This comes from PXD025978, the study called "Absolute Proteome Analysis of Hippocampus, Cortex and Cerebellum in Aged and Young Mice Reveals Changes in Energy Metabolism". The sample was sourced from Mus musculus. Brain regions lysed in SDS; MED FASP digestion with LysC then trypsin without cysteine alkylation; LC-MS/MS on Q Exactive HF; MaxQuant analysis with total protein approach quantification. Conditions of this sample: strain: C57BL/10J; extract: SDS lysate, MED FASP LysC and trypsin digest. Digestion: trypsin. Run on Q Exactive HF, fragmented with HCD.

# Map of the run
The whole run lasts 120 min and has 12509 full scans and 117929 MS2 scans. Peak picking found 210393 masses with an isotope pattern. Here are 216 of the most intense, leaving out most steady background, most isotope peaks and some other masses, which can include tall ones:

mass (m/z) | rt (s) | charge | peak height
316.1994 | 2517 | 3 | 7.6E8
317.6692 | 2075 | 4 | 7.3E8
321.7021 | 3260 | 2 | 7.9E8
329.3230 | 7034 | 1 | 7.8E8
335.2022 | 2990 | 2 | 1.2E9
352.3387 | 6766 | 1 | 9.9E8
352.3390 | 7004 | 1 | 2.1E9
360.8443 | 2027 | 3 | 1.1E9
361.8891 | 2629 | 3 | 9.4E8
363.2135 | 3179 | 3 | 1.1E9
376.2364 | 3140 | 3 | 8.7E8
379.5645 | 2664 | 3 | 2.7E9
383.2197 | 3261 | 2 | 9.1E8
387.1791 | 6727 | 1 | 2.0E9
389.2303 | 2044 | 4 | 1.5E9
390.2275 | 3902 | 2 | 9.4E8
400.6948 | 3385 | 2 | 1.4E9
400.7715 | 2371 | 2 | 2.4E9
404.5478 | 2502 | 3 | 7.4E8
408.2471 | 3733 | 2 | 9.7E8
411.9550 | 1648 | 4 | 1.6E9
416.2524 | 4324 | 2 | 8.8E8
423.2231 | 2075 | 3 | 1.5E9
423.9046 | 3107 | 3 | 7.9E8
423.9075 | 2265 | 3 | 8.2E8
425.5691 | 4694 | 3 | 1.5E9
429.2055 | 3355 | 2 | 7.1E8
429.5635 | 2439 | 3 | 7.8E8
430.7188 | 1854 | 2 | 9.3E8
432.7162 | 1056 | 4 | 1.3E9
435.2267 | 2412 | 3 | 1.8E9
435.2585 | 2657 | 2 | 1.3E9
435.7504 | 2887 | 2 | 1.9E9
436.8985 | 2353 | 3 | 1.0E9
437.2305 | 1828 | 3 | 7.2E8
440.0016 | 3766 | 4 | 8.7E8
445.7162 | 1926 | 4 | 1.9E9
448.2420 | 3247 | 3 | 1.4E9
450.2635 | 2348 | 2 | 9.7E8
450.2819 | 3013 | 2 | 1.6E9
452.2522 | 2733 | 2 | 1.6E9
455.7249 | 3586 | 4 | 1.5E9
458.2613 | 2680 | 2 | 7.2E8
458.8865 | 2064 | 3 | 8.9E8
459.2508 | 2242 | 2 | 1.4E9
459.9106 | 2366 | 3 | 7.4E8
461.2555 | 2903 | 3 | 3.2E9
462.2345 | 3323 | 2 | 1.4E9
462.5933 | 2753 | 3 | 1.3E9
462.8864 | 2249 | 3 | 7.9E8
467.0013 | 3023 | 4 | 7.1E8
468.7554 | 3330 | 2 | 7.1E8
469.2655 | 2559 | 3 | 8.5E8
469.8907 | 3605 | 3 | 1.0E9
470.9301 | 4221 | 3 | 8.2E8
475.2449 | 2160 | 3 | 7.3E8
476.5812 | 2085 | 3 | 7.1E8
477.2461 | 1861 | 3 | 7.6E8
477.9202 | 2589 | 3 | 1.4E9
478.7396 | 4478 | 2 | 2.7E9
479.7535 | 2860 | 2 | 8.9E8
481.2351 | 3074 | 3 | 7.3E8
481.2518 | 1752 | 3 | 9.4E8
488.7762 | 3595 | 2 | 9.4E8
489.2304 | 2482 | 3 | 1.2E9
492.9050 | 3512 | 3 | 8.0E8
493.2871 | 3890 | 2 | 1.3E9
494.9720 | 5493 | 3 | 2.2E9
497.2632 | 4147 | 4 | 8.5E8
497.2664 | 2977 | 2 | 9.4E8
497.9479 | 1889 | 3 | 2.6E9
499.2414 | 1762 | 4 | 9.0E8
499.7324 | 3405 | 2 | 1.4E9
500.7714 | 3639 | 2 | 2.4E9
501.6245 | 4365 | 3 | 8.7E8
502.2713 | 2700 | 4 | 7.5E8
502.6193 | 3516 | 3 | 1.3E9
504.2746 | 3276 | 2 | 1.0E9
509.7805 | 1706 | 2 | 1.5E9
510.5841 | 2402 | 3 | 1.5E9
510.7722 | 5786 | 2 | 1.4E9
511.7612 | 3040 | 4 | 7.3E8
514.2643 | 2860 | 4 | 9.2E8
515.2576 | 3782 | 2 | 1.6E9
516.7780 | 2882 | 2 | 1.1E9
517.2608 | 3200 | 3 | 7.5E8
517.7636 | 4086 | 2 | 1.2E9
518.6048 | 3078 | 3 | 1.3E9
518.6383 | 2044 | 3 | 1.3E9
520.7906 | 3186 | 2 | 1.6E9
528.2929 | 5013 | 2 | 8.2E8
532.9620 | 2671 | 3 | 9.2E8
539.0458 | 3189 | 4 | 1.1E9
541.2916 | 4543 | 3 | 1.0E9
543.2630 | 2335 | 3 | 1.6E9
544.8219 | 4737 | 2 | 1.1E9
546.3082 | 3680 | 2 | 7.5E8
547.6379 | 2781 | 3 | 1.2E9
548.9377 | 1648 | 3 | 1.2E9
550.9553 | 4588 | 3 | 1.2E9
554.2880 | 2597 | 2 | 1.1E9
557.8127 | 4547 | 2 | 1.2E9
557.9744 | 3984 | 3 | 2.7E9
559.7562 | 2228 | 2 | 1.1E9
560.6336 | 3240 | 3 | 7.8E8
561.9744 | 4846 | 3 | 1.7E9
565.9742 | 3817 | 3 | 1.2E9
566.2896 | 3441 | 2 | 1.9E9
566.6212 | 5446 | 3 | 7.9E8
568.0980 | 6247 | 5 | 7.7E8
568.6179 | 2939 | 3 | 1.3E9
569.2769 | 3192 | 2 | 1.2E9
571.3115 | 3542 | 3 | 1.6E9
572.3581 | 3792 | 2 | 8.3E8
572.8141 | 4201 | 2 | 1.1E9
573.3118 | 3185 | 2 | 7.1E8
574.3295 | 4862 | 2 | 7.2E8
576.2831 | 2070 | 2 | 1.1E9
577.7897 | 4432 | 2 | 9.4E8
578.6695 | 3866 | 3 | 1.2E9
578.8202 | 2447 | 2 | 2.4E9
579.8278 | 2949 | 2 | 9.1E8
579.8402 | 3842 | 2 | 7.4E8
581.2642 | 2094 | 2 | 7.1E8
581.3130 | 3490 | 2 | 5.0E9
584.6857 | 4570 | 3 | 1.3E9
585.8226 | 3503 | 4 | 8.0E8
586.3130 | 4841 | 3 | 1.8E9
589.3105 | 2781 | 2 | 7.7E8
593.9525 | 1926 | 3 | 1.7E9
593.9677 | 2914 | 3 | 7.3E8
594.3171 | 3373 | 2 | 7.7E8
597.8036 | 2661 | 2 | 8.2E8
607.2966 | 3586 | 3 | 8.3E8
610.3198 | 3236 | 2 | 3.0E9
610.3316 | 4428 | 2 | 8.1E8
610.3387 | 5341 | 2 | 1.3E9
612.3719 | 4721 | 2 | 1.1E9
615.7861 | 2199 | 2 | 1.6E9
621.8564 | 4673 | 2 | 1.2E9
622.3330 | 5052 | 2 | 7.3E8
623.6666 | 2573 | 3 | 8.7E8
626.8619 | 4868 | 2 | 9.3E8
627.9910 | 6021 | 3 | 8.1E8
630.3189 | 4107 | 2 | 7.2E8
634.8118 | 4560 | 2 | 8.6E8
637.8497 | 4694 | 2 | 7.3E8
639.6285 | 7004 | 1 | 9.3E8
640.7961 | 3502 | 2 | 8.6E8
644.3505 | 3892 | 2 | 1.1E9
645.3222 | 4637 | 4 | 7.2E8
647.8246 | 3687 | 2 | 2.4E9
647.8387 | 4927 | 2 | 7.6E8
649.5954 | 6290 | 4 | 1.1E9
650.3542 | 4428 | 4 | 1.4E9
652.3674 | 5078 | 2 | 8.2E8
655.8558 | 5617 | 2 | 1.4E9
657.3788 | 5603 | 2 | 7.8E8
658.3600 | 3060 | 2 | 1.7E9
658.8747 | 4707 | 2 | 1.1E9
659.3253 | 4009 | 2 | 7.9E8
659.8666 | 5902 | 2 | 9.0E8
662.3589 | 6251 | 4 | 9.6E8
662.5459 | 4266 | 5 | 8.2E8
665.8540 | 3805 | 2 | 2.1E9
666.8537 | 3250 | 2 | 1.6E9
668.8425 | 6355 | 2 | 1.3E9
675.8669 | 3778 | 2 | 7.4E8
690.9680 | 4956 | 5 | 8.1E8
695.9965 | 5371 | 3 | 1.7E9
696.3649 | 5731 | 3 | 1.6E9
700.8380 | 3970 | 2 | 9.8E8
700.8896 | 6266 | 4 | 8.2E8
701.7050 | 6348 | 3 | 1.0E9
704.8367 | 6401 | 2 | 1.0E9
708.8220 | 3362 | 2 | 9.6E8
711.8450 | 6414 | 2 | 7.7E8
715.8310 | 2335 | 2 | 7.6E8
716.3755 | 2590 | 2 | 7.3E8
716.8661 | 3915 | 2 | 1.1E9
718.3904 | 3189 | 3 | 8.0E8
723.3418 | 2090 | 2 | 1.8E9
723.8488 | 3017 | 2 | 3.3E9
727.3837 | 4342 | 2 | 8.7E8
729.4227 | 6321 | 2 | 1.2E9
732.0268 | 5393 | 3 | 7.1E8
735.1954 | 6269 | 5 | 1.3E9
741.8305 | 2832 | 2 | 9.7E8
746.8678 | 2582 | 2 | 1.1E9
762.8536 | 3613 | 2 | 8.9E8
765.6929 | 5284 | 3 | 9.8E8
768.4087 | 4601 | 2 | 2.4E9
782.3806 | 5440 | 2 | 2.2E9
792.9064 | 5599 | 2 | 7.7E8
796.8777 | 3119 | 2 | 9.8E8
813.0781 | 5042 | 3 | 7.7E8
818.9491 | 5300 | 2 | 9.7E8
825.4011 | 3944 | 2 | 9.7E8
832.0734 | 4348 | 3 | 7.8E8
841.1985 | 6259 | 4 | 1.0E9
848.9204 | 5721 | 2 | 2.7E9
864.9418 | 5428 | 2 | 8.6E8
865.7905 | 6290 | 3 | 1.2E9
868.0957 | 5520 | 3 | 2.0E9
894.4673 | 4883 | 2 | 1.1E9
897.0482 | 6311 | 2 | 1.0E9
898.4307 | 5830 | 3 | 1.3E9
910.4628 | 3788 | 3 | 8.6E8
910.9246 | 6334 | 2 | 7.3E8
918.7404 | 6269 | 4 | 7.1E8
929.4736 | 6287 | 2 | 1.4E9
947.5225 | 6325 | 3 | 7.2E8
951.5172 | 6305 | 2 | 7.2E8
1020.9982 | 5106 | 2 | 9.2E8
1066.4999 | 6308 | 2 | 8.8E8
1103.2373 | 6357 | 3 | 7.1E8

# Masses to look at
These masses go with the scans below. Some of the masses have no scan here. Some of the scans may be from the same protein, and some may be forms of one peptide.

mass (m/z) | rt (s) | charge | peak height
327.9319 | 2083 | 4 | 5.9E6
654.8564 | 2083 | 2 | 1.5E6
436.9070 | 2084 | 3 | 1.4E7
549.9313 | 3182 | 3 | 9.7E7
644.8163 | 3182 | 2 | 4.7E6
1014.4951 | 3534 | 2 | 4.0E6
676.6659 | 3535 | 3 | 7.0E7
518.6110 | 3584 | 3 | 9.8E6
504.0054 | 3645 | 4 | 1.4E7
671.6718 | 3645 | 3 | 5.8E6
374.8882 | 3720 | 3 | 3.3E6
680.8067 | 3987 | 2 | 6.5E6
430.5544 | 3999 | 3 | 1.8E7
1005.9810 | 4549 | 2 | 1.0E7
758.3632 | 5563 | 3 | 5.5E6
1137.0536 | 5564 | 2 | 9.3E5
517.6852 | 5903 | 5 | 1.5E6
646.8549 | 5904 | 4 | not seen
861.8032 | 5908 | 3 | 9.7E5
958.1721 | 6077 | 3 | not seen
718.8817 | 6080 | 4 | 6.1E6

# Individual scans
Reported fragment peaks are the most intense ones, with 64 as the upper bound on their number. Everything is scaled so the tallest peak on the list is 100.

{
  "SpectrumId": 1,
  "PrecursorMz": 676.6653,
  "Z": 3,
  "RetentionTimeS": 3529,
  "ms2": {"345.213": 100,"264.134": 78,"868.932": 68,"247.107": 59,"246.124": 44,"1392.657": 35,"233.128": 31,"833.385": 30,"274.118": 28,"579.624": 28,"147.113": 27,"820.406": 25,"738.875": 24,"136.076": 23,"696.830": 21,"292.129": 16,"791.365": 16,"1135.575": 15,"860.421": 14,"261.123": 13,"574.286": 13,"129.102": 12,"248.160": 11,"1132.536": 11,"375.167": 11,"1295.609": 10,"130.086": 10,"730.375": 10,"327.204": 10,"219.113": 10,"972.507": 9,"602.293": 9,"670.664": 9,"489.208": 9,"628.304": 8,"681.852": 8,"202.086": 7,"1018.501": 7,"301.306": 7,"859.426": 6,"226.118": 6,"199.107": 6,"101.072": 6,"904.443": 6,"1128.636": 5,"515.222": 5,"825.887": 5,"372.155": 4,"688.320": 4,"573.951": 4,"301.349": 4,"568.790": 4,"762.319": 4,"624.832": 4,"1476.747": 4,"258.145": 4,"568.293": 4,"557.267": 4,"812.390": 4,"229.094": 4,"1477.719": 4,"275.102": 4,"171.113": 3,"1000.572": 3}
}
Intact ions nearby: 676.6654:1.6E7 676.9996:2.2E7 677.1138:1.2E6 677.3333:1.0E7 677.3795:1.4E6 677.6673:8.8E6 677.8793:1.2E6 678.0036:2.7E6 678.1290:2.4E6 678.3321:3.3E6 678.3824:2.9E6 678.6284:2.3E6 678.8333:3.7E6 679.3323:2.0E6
What it could be:
1. QYPYNNLYLERGGDPTK (99%)
Source protein: NADH dehydrogenase [ubiquinone] 1 beta subcomplex subunit 8, mitochondrial (Ndufb8, Q9D6J5)
Ions assigned:
y3: 345.213
a2: 264.134
y15²⁺: 868.932
internal YP-CO: 233.128
b14-H2O²⁺: 833.385
b2-H2O: 274.118
y15³⁺: 579.624
y1: 147.113
y14²⁺: 820.406
y13²⁺: 738.875
Imm-Y: 136.076
b2: 292.129
y10: 1135.575
y15-NH3²⁺: 860.421
internal YP: 261.123
y6: 574.286
y1-H2O: 129.102
y2: 248.160
internal PYN: 375.167
y1-NH3: 130.086
y3-H2O: 327.204
y9: 972.507
internal PYNNL: 602.293
prec-H2O³⁺: 670.664
internal PYNN: 489.208
y12²⁺: 681.852
y8: 859.426
internal PT: 199.107
a1: 101.072
b3-NH3: 372.155
y10²⁺ isotope: 568.790
b6-H2O: 762.319
y11²⁺: 624.832
y13: 1476.747
y10²⁺: 568.293
internal NN: 229.094
b2-NH3: 275.102
internal PT-CO: 171.113

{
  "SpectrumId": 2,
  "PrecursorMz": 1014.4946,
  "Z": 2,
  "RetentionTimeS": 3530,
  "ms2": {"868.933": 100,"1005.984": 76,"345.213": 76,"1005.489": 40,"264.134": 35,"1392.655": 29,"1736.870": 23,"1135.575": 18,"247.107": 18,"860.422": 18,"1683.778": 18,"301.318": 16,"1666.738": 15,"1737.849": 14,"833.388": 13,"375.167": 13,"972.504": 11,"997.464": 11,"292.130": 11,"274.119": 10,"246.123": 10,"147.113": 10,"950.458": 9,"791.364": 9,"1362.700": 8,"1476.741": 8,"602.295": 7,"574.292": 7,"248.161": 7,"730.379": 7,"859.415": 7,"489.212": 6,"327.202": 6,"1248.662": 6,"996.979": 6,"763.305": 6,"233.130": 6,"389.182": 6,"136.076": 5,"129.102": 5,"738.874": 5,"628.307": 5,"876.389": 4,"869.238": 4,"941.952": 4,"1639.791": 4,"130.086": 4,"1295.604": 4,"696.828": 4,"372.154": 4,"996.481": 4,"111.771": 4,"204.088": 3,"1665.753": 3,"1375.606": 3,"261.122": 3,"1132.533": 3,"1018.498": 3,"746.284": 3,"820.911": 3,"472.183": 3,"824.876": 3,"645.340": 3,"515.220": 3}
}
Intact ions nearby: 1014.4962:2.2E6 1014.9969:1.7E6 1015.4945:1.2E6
The same neutral mass as scan 1, in a different charge state and at about the same time. The peaks in common include that scan's y3, y6, y8, y9, y10, y13, y13²⁺ and y15²⁺.
What it could be:
1. QYPYNNLYLERGGDPTK (99%)
Source protein: NADH dehydrogenase [ubiquinone] 1 beta subcomplex subunit 8, mitochondrial (Ndufb8, Q9D6J5)
Ions assigned:
y15²⁺: 868.933
prec-NH3²⁺: 1005.984
y3: 345.213
prec-H2O²⁺: 1005.489
a2: 264.134
y15: 1736.870
y10: 1135.575
y15-NH3²⁺: 860.422
b14: 1683.778
b14-NH3: 1666.738
b14-H2O²⁺: 833.388
internal PYN: 375.167
y9: 972.504
b2: 292.130
b2-H2O: 274.119
y1: 147.113
y16²⁺: 950.458
y12: 1362.700
y13: 1476.741
internal PYNNL: 602.295
y6: 574.292
y2: 248.161
y7: 730.379
y8: 859.415
internal PYNN: 489.212
y3-H2O: 327.202
y11: 1248.662
b6-NH3: 763.305
internal YP-CO: 233.130
b3: 389.182
Imm-Y: 136.076
y1-H2O: 129.102
y13²⁺: 738.874
b7-NH3: 876.389
y16-NH3²⁺: 941.952
y14: 1639.791
y1-NH3: 130.086
b3-NH3: 372.154
b14-H2O: 1665.753
internal YP: 261.122

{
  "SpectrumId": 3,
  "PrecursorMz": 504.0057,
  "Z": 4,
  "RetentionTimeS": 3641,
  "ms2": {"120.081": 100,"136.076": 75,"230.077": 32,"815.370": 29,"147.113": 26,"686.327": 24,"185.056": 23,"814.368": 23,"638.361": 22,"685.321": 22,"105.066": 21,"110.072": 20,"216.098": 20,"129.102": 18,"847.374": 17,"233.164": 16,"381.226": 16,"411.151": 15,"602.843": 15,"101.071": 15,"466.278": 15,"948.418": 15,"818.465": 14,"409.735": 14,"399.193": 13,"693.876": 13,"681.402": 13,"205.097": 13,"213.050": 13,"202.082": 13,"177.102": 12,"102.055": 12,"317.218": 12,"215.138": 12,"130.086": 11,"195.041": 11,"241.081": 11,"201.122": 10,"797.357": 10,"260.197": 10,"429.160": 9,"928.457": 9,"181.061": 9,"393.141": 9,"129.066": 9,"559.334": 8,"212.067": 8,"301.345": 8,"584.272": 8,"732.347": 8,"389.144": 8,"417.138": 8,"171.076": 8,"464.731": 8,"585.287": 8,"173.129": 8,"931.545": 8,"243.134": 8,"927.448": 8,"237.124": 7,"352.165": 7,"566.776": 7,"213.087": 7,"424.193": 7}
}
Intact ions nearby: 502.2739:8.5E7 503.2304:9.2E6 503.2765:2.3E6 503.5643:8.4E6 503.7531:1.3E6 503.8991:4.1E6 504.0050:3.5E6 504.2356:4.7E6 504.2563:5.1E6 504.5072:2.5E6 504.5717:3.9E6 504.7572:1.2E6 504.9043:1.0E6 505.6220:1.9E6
What it could be:
1. EESTYQASSVLHNIHGLK (99%)
Source protein: Inactive dipeptidyl peptidase 10 (Dpp10, Q6NXK7)
Ions assigned:
Imm-Y: 136.076
y1: 147.113
y12²⁺: 638.361
Imm-H: 110.072
y1-H2O: 129.102
y11²⁺: 602.843
Imm-Q: 101.071
y8²⁺: 466.278
y7: 818.465
y7²⁺: 409.735
y13-NH3²⁺: 693.876
y6: 681.402
a1: 102.055
y3: 317.218
y1-NH3: 130.086
b2-H2O: 241.081
y2: 260.197
b4-H2O: 429.160
y10²⁺: 559.334
y8: 931.545

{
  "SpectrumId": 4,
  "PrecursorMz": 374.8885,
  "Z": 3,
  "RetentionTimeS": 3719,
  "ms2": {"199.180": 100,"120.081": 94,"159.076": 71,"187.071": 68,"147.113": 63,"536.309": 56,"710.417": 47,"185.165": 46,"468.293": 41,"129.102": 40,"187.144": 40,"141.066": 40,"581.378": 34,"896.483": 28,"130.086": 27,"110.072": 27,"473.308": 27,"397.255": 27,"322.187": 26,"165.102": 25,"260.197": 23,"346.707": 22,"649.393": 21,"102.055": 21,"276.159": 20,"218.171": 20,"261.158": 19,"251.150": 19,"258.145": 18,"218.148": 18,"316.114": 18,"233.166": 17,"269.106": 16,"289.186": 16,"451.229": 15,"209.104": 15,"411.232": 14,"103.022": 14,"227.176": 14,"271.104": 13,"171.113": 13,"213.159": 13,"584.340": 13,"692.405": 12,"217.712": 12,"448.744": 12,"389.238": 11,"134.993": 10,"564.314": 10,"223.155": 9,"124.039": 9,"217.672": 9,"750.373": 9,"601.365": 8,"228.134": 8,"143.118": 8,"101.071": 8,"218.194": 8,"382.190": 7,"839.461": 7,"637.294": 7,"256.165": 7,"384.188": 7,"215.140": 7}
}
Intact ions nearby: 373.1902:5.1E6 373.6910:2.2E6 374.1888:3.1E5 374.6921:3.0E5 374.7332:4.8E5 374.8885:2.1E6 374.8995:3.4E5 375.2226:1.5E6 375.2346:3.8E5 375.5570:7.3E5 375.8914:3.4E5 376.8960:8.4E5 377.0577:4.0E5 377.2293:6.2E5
What it could be:
1. LIGEELAHLK (99%)
Source protein: Ataxin-3 (Atxn3, Q9CVD2)
Ions assigned:
a2: 199.180
y1: 147.113
y6: 710.417
y4: 468.293
y1-H2O: 129.102
y5: 581.378
y8: 896.483
y1-NH3: 130.086
Imm-H: 110.072
y3: 397.255
internal LAH: 322.187
y2: 260.197
y6-H2O²⁺: 346.707
Imm-E: 102.055
internal GEE: 316.114
internal ELAH: 451.229
y7-H2O²⁺: 411.232
b2: 227.176
y6-H2O: 692.405
y8²⁺: 448.744
y7: 839.461

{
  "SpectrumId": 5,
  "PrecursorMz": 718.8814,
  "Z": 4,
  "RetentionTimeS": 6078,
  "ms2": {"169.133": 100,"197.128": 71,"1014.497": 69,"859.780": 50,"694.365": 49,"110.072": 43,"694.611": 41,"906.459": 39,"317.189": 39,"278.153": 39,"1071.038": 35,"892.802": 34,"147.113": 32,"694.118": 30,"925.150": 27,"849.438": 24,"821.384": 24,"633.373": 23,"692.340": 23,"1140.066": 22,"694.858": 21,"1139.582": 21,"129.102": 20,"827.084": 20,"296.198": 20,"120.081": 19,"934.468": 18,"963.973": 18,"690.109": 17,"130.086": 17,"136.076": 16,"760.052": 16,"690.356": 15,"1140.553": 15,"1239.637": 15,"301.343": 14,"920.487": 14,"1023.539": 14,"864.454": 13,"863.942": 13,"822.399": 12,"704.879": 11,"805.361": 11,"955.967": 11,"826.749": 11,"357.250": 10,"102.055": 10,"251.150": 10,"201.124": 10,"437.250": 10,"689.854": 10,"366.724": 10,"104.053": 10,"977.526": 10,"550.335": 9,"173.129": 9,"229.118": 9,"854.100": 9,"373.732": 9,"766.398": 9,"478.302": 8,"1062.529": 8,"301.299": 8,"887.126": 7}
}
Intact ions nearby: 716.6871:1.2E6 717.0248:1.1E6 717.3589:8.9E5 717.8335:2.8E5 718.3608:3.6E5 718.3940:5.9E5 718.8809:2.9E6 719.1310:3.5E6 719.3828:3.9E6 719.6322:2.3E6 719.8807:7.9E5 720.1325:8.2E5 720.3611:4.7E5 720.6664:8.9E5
What it could be:
1. VPVVSLHITDNPSRYFLLENNSVMK (99%)
Source protein: Inactive dipeptidyl peptidase 10 (Dpp10, Q6NXK7)
Ions assigned:
a2: 169.133
b2: 197.128
y17²⁺: 1014.497
y22³⁺: 859.780
y24⁴⁺ isotope: 694.365
Imm-H: 110.072
y24⁴⁺ 2nd isotope: 694.611
y15²⁺: 906.459
y2: 278.153
y18²⁺: 1071.038
y23³⁺: 892.802
y1: 147.113
y24⁴⁺: 694.118
y24³⁺: 925.150
y14²⁺: 849.438
y7: 821.384
internal PVVSLH: 633.373
y6: 692.340
y24⁴⁺ 3rd isotope: 694.858
y1-H2O: 129.102
y21³⁺ isotope: 827.084
b3: 296.198
Imm-F: 120.081
y8: 934.468
y16²⁺: 963.973
y1-NH3: 130.086
Imm-Y: 136.076
y19³⁺: 760.052
y21²⁺: 1239.637
y21³⁺: 826.749
Imm-E: 102.055
internal LH: 251.150
internal SL: 201.124
internal VSLH: 437.250
b7²⁺: 366.724
Imm-M: 104.053
internal SL-CO: 173.129
y18-NH3²⁺: 1062.529

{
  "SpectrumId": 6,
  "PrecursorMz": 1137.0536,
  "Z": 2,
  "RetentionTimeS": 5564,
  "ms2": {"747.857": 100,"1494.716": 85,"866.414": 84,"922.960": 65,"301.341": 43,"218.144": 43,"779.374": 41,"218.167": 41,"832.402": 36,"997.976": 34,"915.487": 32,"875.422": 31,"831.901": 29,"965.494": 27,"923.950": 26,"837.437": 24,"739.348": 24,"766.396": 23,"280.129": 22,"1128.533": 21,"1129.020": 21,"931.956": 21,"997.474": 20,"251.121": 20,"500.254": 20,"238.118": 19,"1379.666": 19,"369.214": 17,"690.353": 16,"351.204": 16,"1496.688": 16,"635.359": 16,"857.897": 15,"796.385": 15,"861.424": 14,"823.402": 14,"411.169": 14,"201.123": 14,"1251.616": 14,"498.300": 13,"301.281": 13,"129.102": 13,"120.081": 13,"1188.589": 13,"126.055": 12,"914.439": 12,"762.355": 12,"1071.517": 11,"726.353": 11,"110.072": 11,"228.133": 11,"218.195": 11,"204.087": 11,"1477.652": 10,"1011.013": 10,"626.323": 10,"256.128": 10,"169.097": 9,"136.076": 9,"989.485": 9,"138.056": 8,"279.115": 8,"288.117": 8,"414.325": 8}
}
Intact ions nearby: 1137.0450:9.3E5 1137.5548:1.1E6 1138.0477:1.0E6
What it could be:
1. DILRHMAQTANQDPASIMFN (90%)
Source protein: H(+)/Cl(-) exchange transporter 3 (Clcn3, P51791)
Ions assigned:
b13²⁺: 747.857
b13: 1494.716
b16-H2O²⁺: 866.414
b17-H2O²⁺: 922.960
y7: 779.374
b15²⁺ isotope: 832.402
b18²⁺ isotope: 997.976
b16²⁺: 875.422
b15²⁺: 831.901
b8: 965.494
b7: 837.437
b13-NH3²⁺: 739.348
b6: 766.396
y2: 280.129
prec-NH3²⁺: 1128.533
b17²⁺: 931.956
b18²⁺: 997.474
internal MF-CO: 251.121
internal PASIM: 500.254
internal PAS-H2O: 238.118
b12: 1379.666
internal PASI: 369.214
b12²⁺: 690.353
b5: 635.359
b14²⁺: 796.385
b15-NH3²⁺: 823.402
y3: 411.169
a2: 201.123
b11: 1251.616
b4: 498.300
Imm-F: 120.081
y7-NH3: 762.355
Imm-H: 110.072
b11²⁺: 626.323
internal PAS: 256.128
internal PA: 169.097
internal MF: 279.115

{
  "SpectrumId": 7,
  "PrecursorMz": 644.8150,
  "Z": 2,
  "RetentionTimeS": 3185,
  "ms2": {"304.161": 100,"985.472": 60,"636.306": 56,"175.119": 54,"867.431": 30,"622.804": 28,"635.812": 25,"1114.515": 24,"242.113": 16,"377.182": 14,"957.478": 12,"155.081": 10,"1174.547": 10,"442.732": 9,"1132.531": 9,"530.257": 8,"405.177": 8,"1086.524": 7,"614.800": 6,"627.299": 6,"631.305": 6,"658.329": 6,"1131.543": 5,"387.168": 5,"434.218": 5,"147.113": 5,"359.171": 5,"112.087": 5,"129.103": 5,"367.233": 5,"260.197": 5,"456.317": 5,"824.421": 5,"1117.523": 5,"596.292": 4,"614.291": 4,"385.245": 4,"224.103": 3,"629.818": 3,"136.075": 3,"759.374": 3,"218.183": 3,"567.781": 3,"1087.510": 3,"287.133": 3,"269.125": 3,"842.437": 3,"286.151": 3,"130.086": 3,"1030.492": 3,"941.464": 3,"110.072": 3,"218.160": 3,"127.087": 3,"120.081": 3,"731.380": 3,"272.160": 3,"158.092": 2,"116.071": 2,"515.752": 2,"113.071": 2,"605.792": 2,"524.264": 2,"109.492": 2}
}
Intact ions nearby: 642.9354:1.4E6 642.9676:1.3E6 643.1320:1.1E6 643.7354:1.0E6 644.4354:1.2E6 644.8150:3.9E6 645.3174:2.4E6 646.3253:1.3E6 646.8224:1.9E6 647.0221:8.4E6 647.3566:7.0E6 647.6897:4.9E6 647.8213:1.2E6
What it could be:
1. PGSYPRTPEER (99%)
Source protein: NADH dehydrogenase [ubiquinone] 1 beta subcomplex subunit 8, mitochondrial (Ndufb8, Q9D6J5)
Ions assigned:
y2: 304.161
b9: 985.472
prec-NH3²⁺: 636.306
y1: 175.119
y7-NH3: 867.431
prec-H2O²⁺: 635.812
b10: 1114.515
b3: 242.113
a4: 377.182
a9: 957.478
b2: 155.081
y10-NH3: 1174.547
y7²⁺: 442.732
y4: 530.257
b4: 405.177
a10: 1086.524
y5: 631.305
b6: 658.329
b4-H2O: 387.168
y7-NH3²⁺: 434.218
Imm-R-NH3: 112.087
y9-NH3: 1117.523
y10²⁺: 596.292
b3-H2O: 224.103
Imm-Y: 136.075
b7: 759.374
y9²⁺: 567.781
y2-NH3: 287.133
y2-H2O: 286.151
y8-NH3: 1030.492
a2: 127.087
a7: 731.380
y1-NH3: 158.092
y8-NH3²⁺: 515.752
y8²⁺: 524.264

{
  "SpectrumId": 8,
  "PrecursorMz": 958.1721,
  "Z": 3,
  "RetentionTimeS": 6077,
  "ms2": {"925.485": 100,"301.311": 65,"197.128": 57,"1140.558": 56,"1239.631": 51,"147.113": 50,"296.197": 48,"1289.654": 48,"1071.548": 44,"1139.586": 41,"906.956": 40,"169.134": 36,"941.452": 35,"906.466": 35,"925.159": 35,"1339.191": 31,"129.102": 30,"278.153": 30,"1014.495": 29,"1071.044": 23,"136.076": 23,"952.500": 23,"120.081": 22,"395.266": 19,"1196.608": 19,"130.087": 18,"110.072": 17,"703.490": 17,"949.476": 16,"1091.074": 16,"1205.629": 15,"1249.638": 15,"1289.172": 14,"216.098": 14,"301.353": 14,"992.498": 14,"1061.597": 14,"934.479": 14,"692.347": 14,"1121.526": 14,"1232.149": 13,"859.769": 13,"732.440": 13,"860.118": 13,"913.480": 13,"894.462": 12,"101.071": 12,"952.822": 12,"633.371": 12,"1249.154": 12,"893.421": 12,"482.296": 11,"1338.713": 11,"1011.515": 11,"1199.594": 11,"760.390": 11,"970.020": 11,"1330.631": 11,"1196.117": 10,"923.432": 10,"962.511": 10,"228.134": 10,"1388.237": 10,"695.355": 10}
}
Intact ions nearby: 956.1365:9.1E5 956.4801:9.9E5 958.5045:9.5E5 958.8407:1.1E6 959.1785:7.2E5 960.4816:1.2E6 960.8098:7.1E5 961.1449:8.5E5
The same neutral mass as scan 5, at another charge and at about the same time. The peaks in common include that scan's y1, y2, y6, y8, y15²⁺, y17²⁺, y18²⁺ and y21²⁺.
What it could be:
1. VPVVSLHITDNPSRYFLLENNSVMK (99%)
Source protein: Inactive dipeptidyl peptidase 10 (Dpp10, Q6NXK7)
Ions assigned:
b2: 197.128
y21²⁺: 1239.631
y1: 147.113
b3: 296.197
b23-NH3²⁺: 1289.654
y18²⁺ isotope: 1071.548
y19²⁺: 1139.586
a2: 169.134
y15²⁺: 906.466
y1-H2O: 129.102
y2: 278.153
y17²⁺: 1014.495
y18²⁺: 1071.044
Imm-Y: 136.076
prec-NH3³⁺: 952.500
Imm-F: 120.081
b4: 395.266
b21-NH3²⁺: 1196.608
y1-NH3: 130.087
Imm-H: 110.072
b19²⁺: 1091.074
y22²⁺: 1289.172
b10: 1061.597
y8: 934.479
y6: 692.347
b7: 732.440
b16²⁺: 913.480
internal PVVSLH: 633.371
b5: 482.296
y23²⁺: 1338.713
b17²⁺: 970.020
y20²⁺: 1196.117

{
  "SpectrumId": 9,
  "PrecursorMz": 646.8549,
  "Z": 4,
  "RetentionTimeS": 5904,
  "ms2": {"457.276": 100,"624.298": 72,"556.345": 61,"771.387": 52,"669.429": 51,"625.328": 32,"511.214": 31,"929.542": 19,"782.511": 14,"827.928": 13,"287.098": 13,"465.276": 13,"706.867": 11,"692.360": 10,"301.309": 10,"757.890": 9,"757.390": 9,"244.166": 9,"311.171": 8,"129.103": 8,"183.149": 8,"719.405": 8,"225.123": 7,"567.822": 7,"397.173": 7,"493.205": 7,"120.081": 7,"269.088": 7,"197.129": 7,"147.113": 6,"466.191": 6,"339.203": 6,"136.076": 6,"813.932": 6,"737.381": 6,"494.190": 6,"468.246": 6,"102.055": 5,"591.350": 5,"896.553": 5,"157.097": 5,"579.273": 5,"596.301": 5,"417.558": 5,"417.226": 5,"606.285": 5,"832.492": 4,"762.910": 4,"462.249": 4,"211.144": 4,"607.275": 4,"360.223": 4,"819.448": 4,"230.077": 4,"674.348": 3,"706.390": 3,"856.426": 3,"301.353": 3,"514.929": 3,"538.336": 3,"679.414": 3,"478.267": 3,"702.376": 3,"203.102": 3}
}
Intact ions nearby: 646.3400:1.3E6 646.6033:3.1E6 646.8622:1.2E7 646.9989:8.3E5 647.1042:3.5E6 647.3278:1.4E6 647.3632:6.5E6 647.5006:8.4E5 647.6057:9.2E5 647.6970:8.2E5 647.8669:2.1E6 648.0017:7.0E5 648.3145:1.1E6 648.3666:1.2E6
What it could be:
1. RETRILHIDDYELPLQLSFPK via the M+1 peak (99%)
Source protein: Inactive dipeptidyl peptidase 10 (Dpp10, Q6NXK7)
Ions assigned:
b12²⁺: 771.387
b10²⁺: 625.328
y8: 929.542
b13²⁺: 827.928
y8²⁺: 465.276
b11²⁺: 706.867
y2: 244.166
y1-H2O: 129.103
y6: 719.405
b9²⁺: 567.822
Imm-F: 120.081
y1: 147.113
internal PLQ: 339.203
Imm-Y: 136.076
Imm-E: 102.055
y5: 591.350
b10³⁺ isotope: 417.558
b10³⁺: 417.226
y7: 832.492
y4: 478.267
y6-NH3: 702.376

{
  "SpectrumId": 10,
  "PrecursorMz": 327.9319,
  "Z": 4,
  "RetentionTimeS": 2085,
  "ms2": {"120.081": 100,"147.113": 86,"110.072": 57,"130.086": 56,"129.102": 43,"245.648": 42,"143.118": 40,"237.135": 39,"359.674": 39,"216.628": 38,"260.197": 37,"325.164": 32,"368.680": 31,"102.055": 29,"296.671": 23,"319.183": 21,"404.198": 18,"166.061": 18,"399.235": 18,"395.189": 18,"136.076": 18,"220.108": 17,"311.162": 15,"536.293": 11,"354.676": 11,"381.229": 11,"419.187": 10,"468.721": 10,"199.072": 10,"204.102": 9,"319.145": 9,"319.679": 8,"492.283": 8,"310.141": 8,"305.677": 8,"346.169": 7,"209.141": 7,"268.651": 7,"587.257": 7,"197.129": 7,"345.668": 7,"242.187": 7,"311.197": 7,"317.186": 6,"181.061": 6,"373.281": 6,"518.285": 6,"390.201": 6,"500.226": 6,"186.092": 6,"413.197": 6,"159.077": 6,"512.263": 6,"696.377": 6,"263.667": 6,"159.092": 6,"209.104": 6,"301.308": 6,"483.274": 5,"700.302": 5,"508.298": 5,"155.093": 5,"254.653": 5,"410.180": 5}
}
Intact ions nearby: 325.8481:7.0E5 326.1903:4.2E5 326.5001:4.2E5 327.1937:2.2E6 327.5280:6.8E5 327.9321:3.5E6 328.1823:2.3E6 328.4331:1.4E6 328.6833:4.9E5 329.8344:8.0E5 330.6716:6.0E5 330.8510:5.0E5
What it could be:
1. VHFQHSAELIK (99%)
Source protein: Inactive dipeptidyl peptidase 10 (Dpp10, Q6NXK7)
Ions assigned:
Imm-F: 120.081
y1: 147.113
Imm-H: 110.072
y1-NH3: 130.086
y1-H2O: 129.102
b2: 237.135
b6-H2O²⁺: 359.674
y2: 260.197
b5²⁺: 325.164
b6²⁺: 368.680
Imm-E: 102.055
b7²⁺: 404.198
b7-H2O²⁺: 395.189
b8²⁺: 468.721
a2: 209.141
y2-H2O: 242.187
y3: 373.281
internal FQHS: 500.226
internal SA: 159.077
b4: 512.263

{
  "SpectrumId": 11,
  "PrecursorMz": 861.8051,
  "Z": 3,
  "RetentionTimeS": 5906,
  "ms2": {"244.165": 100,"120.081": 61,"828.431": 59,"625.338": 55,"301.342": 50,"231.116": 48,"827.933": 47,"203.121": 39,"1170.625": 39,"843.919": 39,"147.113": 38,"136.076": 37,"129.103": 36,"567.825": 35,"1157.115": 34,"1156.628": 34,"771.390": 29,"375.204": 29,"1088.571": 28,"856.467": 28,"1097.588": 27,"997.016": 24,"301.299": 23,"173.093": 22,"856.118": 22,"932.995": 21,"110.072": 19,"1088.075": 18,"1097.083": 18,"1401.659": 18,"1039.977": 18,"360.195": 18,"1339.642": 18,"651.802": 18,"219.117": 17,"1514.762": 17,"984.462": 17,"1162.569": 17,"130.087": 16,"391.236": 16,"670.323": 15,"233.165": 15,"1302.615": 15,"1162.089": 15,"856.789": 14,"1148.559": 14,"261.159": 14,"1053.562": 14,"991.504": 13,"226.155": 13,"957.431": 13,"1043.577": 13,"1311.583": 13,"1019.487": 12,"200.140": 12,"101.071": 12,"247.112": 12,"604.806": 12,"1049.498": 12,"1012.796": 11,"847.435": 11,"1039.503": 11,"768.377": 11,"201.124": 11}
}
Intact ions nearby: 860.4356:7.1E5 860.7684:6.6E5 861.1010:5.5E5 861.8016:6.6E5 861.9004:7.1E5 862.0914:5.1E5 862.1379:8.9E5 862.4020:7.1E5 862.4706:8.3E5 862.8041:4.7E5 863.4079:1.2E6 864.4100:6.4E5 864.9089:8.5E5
What it could be:
1. RETRILHIDDYELPLQLSFPK (99%)
Source protein: Inactive dipeptidyl peptidase 10 (Dpp10, Q6NXK7)
Ions assigned:
y2: 244.165
Imm-F: 120.081
b13²⁺ isotope: 828.431
b10²⁺: 625.338
b13²⁺: 827.933
b19²⁺: 1170.625
y1: 147.113
Imm-Y: 136.076
y1-H2O: 129.103
b9²⁺: 567.825
b12²⁺: 771.390
b18-NH3²⁺: 1088.571
b18²⁺ isotope: 1097.588
b16²⁺: 997.016
prec-NH3³⁺: 856.118
b15²⁺: 932.995
Imm-H: 110.072
b18-H2O²⁺: 1088.075
b18²⁺: 1097.083
y1-NH3: 130.087
y3: 391.236
b19-NH3²⁺: 1162.089
b17²⁺: 1053.562
y2-H2O: 226.155
Imm-Q: 101.071
internal LS: 201.124

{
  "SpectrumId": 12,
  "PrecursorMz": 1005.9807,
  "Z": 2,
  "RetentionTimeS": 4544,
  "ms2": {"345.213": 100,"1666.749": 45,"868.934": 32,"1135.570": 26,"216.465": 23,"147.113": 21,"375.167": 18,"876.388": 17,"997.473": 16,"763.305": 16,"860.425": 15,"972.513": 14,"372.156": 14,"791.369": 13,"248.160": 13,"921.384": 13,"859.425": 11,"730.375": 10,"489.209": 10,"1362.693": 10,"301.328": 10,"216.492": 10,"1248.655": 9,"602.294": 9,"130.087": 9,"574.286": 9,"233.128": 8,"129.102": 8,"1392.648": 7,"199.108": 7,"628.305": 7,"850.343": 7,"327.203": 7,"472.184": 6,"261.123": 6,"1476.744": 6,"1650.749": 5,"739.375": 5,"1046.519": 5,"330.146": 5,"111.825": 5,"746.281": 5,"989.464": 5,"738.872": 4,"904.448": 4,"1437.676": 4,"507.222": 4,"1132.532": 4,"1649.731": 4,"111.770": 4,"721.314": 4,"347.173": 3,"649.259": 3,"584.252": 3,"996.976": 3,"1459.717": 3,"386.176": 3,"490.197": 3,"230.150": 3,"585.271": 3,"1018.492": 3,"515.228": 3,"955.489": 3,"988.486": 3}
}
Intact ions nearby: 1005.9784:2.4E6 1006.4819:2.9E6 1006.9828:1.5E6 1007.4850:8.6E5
Relative to scan 1, the neutral mass is about 17.03 Da lighter. The peaks in common include scan 1's y3, y6, y8, y9, y10, y13, y13²⁺ and y15²⁺.
What it could be:
1. (-17.03)-QYPYNNLYLERGGDPTK (99%)
Source protein: NADH dehydrogenase [ubiquinone] 1 beta subcomplex subunit 8, mitochondrial (Ndufb8, Q9D6J5)
Ions assigned:
y3: 345.213
b14: 1666.749
y15²⁺: 868.934
y10: 1135.570
y1: 147.113
internal PYN: 375.167
b7: 876.388
prec-NH3²⁺: 997.473
b6: 763.305
y15-NH3²⁺: 860.425
y9: 972.513
b3: 372.156
y2: 248.160
y8: 859.425
internal PYNN: 489.209
y12: 1362.693
y11: 1248.655
internal PYNNL: 602.294
y1-NH3: 130.087
y6: 574.286
internal YP-CO: 233.128
y1-H2O: 129.102
internal PT: 199.108
y3-H2O: 327.203
internal YP: 261.123
y13: 1476.744
b14-NH3 isotope: 1650.749
y13²⁺ isotope: 739.375
b6-NH3: 746.281
y13²⁺: 738.872
b11: 1437.676
b14-NH3: 1649.731
b5: 649.259
prec-H2O²⁺: 996.976
y13-NH3: 1459.717
internal RGGD: 386.176
y2-H2O: 230.150
y9-NH3: 955.489

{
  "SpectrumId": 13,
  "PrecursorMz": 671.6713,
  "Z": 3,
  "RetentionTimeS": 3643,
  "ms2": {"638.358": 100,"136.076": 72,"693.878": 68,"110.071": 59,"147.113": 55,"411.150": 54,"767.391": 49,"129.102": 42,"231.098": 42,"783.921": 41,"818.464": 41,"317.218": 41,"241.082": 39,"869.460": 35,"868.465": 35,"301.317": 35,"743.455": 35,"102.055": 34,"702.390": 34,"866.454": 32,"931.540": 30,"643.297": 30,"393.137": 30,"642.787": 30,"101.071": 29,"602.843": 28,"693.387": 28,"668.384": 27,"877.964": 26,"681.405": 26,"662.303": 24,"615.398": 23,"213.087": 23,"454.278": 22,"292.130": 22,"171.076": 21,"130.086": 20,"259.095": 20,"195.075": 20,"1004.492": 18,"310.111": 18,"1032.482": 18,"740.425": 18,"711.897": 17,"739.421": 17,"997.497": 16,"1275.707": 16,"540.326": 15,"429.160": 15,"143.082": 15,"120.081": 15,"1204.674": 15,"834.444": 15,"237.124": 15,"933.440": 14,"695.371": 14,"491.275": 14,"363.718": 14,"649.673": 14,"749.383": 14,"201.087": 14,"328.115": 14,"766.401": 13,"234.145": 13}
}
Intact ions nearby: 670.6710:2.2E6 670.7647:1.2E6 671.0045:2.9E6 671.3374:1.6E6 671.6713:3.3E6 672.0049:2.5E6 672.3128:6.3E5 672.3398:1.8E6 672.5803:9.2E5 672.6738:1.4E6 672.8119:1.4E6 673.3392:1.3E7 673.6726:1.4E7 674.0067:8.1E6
The same neutral mass as scan 3, in a different charge state and at about the same time. The peaks in common include scan 3's y1, y3, y6, y7, y8, y11²⁺ and y12²⁺.
What it could be:
1. EESTYQASSVLHNIHGLK (99%)
Source protein: Inactive dipeptidyl peptidase 10 (Dpp10, Q6NXK7)
Ions assigned:
y12²⁺: 638.358
Imm-Y: 136.076
y13-NH3²⁺: 693.878
Imm-H: 110.071
y1: 147.113
y1-H2O: 129.102
a2: 231.098
y14²⁺: 783.921
y7: 818.464
y3: 317.218
b2-H2O: 241.082
a1: 102.055
y13²⁺: 702.390
y8: 931.540
Imm-Q: 101.071
y11²⁺: 602.843
y13-H2O²⁺: 693.387
y16²⁺: 877.964
y6: 681.405
y4: 454.278
internal YQ: 292.130
y1-NH3: 130.086
b2: 259.095
y12: 1275.707
b4-H2O: 429.160
y11: 1204.674
y15²⁺: 834.444
b3-H2O: 328.115

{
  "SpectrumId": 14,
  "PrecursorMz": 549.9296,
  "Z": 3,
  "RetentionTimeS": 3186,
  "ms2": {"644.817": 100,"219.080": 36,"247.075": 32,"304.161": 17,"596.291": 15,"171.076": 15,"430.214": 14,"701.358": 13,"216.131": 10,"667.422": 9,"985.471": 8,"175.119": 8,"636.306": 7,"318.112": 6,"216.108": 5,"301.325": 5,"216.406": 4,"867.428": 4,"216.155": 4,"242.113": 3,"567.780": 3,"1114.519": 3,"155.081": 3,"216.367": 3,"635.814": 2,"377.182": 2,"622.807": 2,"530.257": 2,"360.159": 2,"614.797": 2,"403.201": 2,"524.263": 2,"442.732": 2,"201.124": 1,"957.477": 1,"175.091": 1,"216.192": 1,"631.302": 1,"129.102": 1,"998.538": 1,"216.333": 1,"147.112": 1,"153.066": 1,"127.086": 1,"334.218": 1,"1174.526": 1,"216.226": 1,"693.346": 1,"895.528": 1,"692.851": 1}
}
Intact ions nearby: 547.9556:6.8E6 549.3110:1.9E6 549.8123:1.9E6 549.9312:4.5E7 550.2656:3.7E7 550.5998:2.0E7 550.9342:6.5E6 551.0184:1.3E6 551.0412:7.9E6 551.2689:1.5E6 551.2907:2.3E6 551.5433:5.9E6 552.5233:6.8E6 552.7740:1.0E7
Compared with scan 7, this peptide measures about 359.15 Da heavier. The two peak together, so the shorter may have broken off the longer in the ion source. Recurring here: that scan's y1, y2, y4, y5, y7²⁺, y8²⁺, y9²⁺ and y10²⁺.
What it could be:
1. DMLPGSYPRTPEER (99%)
Source protein: NADH dehydrogenase [ubiquinone] 1 beta subcomplex subunit 8, mitochondrial (Ndufb8, Q9D6J5)
Ions assigned:
y11²⁺: 644.817
a2: 219.080
b2: 247.075
y2: 304.161
y10²⁺: 596.291
y11³⁺: 430.214
y12²⁺: 701.358
y1: 175.119
y11-NH3²⁺: 636.306
y7-NH3: 867.428
internal PGS: 242.113
y9²⁺: 567.780
internal PG: 155.081
y11-H2O²⁺: 635.814
y4: 530.257
b3: 360.159
y8²⁺: 524.263
y7²⁺: 442.732
y5: 631.302
internal PG-CO: 127.086
y12-NH3²⁺ isotope: 693.346
y12-NH3²⁺: 692.851

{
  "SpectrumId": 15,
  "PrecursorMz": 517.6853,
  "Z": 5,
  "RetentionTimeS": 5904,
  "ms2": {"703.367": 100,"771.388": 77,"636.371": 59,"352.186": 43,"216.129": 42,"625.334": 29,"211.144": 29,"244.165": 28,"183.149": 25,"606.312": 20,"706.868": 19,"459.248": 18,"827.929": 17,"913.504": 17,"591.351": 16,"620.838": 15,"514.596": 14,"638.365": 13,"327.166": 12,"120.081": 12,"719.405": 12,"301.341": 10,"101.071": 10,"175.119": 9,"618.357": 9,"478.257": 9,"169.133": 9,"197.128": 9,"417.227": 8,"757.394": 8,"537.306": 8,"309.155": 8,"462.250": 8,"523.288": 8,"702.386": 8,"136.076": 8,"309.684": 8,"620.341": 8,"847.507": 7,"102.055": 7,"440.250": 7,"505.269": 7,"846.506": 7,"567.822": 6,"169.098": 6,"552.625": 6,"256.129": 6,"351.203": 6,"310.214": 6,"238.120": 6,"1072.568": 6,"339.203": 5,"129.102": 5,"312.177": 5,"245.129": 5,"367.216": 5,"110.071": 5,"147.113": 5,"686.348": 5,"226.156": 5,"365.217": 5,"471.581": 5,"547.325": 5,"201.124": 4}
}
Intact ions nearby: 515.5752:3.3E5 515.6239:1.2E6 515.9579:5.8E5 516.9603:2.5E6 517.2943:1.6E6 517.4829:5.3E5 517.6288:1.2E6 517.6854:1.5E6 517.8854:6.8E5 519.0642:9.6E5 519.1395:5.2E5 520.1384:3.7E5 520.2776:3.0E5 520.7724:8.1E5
What it could be:
1. RETRILHIDDYELPLQLSFPK via the M+1 peak (99%)
Source protein: Inactive dipeptidyl peptidase 10 (Dpp10, Q6NXK7)
Ions assigned:
b12²⁺: 771.388
b10²⁺: 625.334
y2: 244.165
b11²⁺: 706.868
b13²⁺: 827.929
y5: 591.351
b12³⁺: 514.596
b5-H2O: 638.365
Imm-F: 120.081
y6: 719.405
Imm-Q: 101.071
b10³⁺: 417.227
y6-NH3: 702.386
Imm-Y: 136.076
Imm-E: 102.055
b9²⁺: 567.822
y6-H2O²⁺: 351.203
internal PLQ: 339.203
y1-H2O: 129.102
Imm-H: 110.071
y1: 147.113
y2-H2O: 226.156
b11³⁺: 471.581

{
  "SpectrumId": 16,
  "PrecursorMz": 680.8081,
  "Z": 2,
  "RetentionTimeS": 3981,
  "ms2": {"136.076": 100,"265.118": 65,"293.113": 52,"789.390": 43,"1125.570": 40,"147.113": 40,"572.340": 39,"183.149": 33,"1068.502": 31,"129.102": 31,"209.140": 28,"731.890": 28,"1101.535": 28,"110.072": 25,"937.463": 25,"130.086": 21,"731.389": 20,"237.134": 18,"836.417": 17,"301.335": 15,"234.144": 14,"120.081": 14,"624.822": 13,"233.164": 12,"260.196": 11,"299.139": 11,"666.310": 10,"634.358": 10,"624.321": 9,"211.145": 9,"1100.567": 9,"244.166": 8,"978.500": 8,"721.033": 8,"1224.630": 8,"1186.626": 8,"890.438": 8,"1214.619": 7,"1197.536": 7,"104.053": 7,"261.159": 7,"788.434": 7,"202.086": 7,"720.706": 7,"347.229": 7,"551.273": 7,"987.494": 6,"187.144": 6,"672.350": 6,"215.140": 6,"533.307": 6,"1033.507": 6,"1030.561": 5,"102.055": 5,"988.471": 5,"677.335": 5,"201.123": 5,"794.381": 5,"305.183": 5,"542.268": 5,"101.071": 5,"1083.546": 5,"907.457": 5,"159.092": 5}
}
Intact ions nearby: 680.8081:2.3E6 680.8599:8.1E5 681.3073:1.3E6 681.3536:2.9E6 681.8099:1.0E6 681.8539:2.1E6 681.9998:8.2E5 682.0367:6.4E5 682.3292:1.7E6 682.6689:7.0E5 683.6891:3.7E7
What it could be:
1. YEMTSDTWLSK (99%)
Source protein: Inactive dipeptidyl peptidase 10 (Dpp10, Q6NXK7)
Ions assigned:
Imm-Y: 136.076
a2: 265.118
b2: 293.113
y1: 147.113
y9: 1068.502
y1-H2O: 129.102
y8: 937.463
y1-NH3: 130.086
y7: 836.417
y2: 234.144
y5: 634.358
y10: 1197.536
Imm-M: 104.053
y3: 347.229
y4: 533.307
Imm-E: 102.055
Imm-W: 159.092
Looks chimeric with: HVFAIFNTEQR, 2+, precursor 681.35. Ions: b2 237.134, y6 794.381, y7 907.457, y8 978.500, y9 1125.570, y10 1224.630

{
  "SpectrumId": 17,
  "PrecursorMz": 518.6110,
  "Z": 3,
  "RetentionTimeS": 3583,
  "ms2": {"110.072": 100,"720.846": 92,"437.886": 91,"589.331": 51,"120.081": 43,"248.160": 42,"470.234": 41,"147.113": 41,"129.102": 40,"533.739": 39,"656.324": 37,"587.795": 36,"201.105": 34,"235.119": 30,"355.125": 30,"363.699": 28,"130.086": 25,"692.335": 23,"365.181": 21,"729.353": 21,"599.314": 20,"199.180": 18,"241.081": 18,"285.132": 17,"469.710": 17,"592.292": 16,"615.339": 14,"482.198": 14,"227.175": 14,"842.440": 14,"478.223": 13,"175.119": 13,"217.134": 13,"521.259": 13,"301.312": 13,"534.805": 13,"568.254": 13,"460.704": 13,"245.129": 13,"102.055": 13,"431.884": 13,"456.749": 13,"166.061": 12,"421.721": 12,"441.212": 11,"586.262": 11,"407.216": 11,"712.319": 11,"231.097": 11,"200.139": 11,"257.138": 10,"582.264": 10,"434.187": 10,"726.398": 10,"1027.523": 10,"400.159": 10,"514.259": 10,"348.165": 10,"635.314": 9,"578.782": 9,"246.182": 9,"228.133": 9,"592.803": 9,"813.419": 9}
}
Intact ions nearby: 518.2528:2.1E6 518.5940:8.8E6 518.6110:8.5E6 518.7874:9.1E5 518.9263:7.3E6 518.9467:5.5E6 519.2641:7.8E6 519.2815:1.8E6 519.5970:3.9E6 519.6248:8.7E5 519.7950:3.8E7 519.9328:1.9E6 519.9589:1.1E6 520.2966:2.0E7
What it could be:
1. EENLLIIHGTADTK (99%)
Source protein: Inactive dipeptidyl peptidase 10 (Dpp10, Q6NXK7)
Ions assigned:
Imm-H: 110.072
y2: 248.160
y1: 147.113
y1-H2O: 129.102
b3-H2O: 355.125
y1-NH3: 130.086
y7²⁺: 365.181
y7: 729.353
b2-H2O: 241.081
y6: 592.292
y8: 842.440
y10²⁺: 534.805
a1: 102.055
y8²⁺: 421.721
y7-NH3: 712.319
a2: 231.097

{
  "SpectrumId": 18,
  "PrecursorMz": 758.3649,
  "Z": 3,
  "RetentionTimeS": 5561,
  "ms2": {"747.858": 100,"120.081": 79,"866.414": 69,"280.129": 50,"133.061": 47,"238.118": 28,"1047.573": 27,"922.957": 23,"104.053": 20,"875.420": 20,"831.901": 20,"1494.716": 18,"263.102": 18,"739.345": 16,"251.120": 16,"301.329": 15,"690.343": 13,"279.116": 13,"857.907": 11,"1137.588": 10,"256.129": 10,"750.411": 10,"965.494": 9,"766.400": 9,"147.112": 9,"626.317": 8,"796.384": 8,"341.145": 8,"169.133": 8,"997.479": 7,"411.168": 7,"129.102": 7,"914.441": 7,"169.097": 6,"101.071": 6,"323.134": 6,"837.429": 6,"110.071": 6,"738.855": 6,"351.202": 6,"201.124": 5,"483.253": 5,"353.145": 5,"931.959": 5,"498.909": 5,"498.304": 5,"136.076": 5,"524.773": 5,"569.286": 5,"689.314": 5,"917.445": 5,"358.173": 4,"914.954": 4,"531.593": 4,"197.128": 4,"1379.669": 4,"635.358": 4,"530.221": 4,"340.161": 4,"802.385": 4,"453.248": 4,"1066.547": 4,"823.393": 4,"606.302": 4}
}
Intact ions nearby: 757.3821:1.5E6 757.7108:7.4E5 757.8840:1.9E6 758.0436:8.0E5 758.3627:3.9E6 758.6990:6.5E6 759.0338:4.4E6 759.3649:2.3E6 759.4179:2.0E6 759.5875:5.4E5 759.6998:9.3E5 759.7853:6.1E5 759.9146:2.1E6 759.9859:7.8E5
The same neutral mass as scan 6, in a different charge state and at about the same time. Recurring here: scan 6's b13²⁺, b14²⁺, b15²⁺, b16²⁺, b17²⁺, b18²⁺, y2 and y3.
What it could be:
1. DILRHMAQTANQDPASIMFN (99%)
Source protein: H(+)/Cl(-) exchange transporter 3 (Clcn3, P51791)
Ions assigned:
b13²⁺: 747.858
Imm-F: 120.081
b16-H2O²⁺: 866.414
y2: 280.129
y1: 133.061
internal PAS-H2O: 238.118
b17-H2O²⁺: 922.957
Imm-M: 104.053
b16²⁺: 875.420
b15²⁺: 831.901
b13: 1494.716
y2-NH3: 263.102
b13-NH3²⁺: 739.345
internal MF-CO: 251.120
b12²⁺: 690.343
internal MF: 279.116
b10: 1137.588
internal PAS: 256.129
b8: 965.494
b6: 766.400
b11²⁺: 626.317
b14²⁺: 796.384
internal QDP: 341.145
b18²⁺: 997.479
y3: 411.168
internal PA: 169.097
Imm-Q: 101.071
b7: 837.429
Imm-H: 110.071
b13-H2O²⁺: 738.855
a2: 201.124
b8²⁺: 483.253
b17²⁺: 931.959
b4: 498.304
b9-H2O²⁺: 524.773
b10²⁺: 569.286
b12: 1379.669
b5: 635.358
b9: 1066.547
b15-NH3²⁺: 823.393

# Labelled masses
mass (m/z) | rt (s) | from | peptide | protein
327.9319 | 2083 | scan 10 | VHFQHSAELIK | Dpp10
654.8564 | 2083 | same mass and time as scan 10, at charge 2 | VHFQHSAELIK | Dpp10
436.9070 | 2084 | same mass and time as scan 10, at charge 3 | VHFQHSAELIK | Dpp10
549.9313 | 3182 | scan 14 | DMLPGSYPRTPEER | Ndufb8
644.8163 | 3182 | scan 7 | PGSYPRTPEER | Ndufb8
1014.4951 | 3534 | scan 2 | QYPYNNLYLERGGDPTK | Ndufb8
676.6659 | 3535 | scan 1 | QYPYNNLYLERGGDPTK | Ndufb8
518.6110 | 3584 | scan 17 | EENLLIIHGTADTK | Dpp10
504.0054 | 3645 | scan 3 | EESTYQASSVLHNIHGLK | Dpp10
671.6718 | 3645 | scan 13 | EESTYQASSVLHNIHGLK | Dpp10
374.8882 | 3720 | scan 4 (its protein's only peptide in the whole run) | LIGEELAHLK | Atxn3 (rests on one peptide)
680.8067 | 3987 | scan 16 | YEMTSDTWLSK | Dpp10
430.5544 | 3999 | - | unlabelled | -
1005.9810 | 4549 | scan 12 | (-17.03)-QYPYNNLYLERGGDPTK | Ndufb8
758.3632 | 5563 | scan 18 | DILRHMAQTANQDPASIMFN | Clcn3
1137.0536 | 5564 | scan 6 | DILRHMAQTANQDPASIMFN | Clcn3
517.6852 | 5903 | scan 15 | RETRILHIDDYELPLQLSFPK via the M+1 peak | Dpp10
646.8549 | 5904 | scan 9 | RETRILHIDDYELPLQLSFPK via the M+1 peak | Dpp10
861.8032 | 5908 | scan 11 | RETRILHIDDYELPLQLSFPK | Dpp10
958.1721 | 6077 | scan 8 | VPVVSLHITDNPSRYFLLENNSVMK | Dpp10
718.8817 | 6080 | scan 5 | VPVVSLHITDNPSRYFLLENNSVMK | Dpp10

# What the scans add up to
- Scans 1, 2, 7, 12 and 14: 3 peptides of NADH dehydrogenase [ubiquinone] 1 beta subcomplex subunit 8, mitochondrial (Ndufb8, Q9D6J5). These scans cover residues 35-48 and 160-176 of its 186 residues.
- Scans 3, 5, 8, 9, 10, 11, 13, 15, 16 and 17: 6 peptides of Inactive dipeptidyl peptidase 10 (Dpp10, Q6NXK7). These scans cover residues 361-371, 499-523, 534-554 and 699-741 of its 797 residues.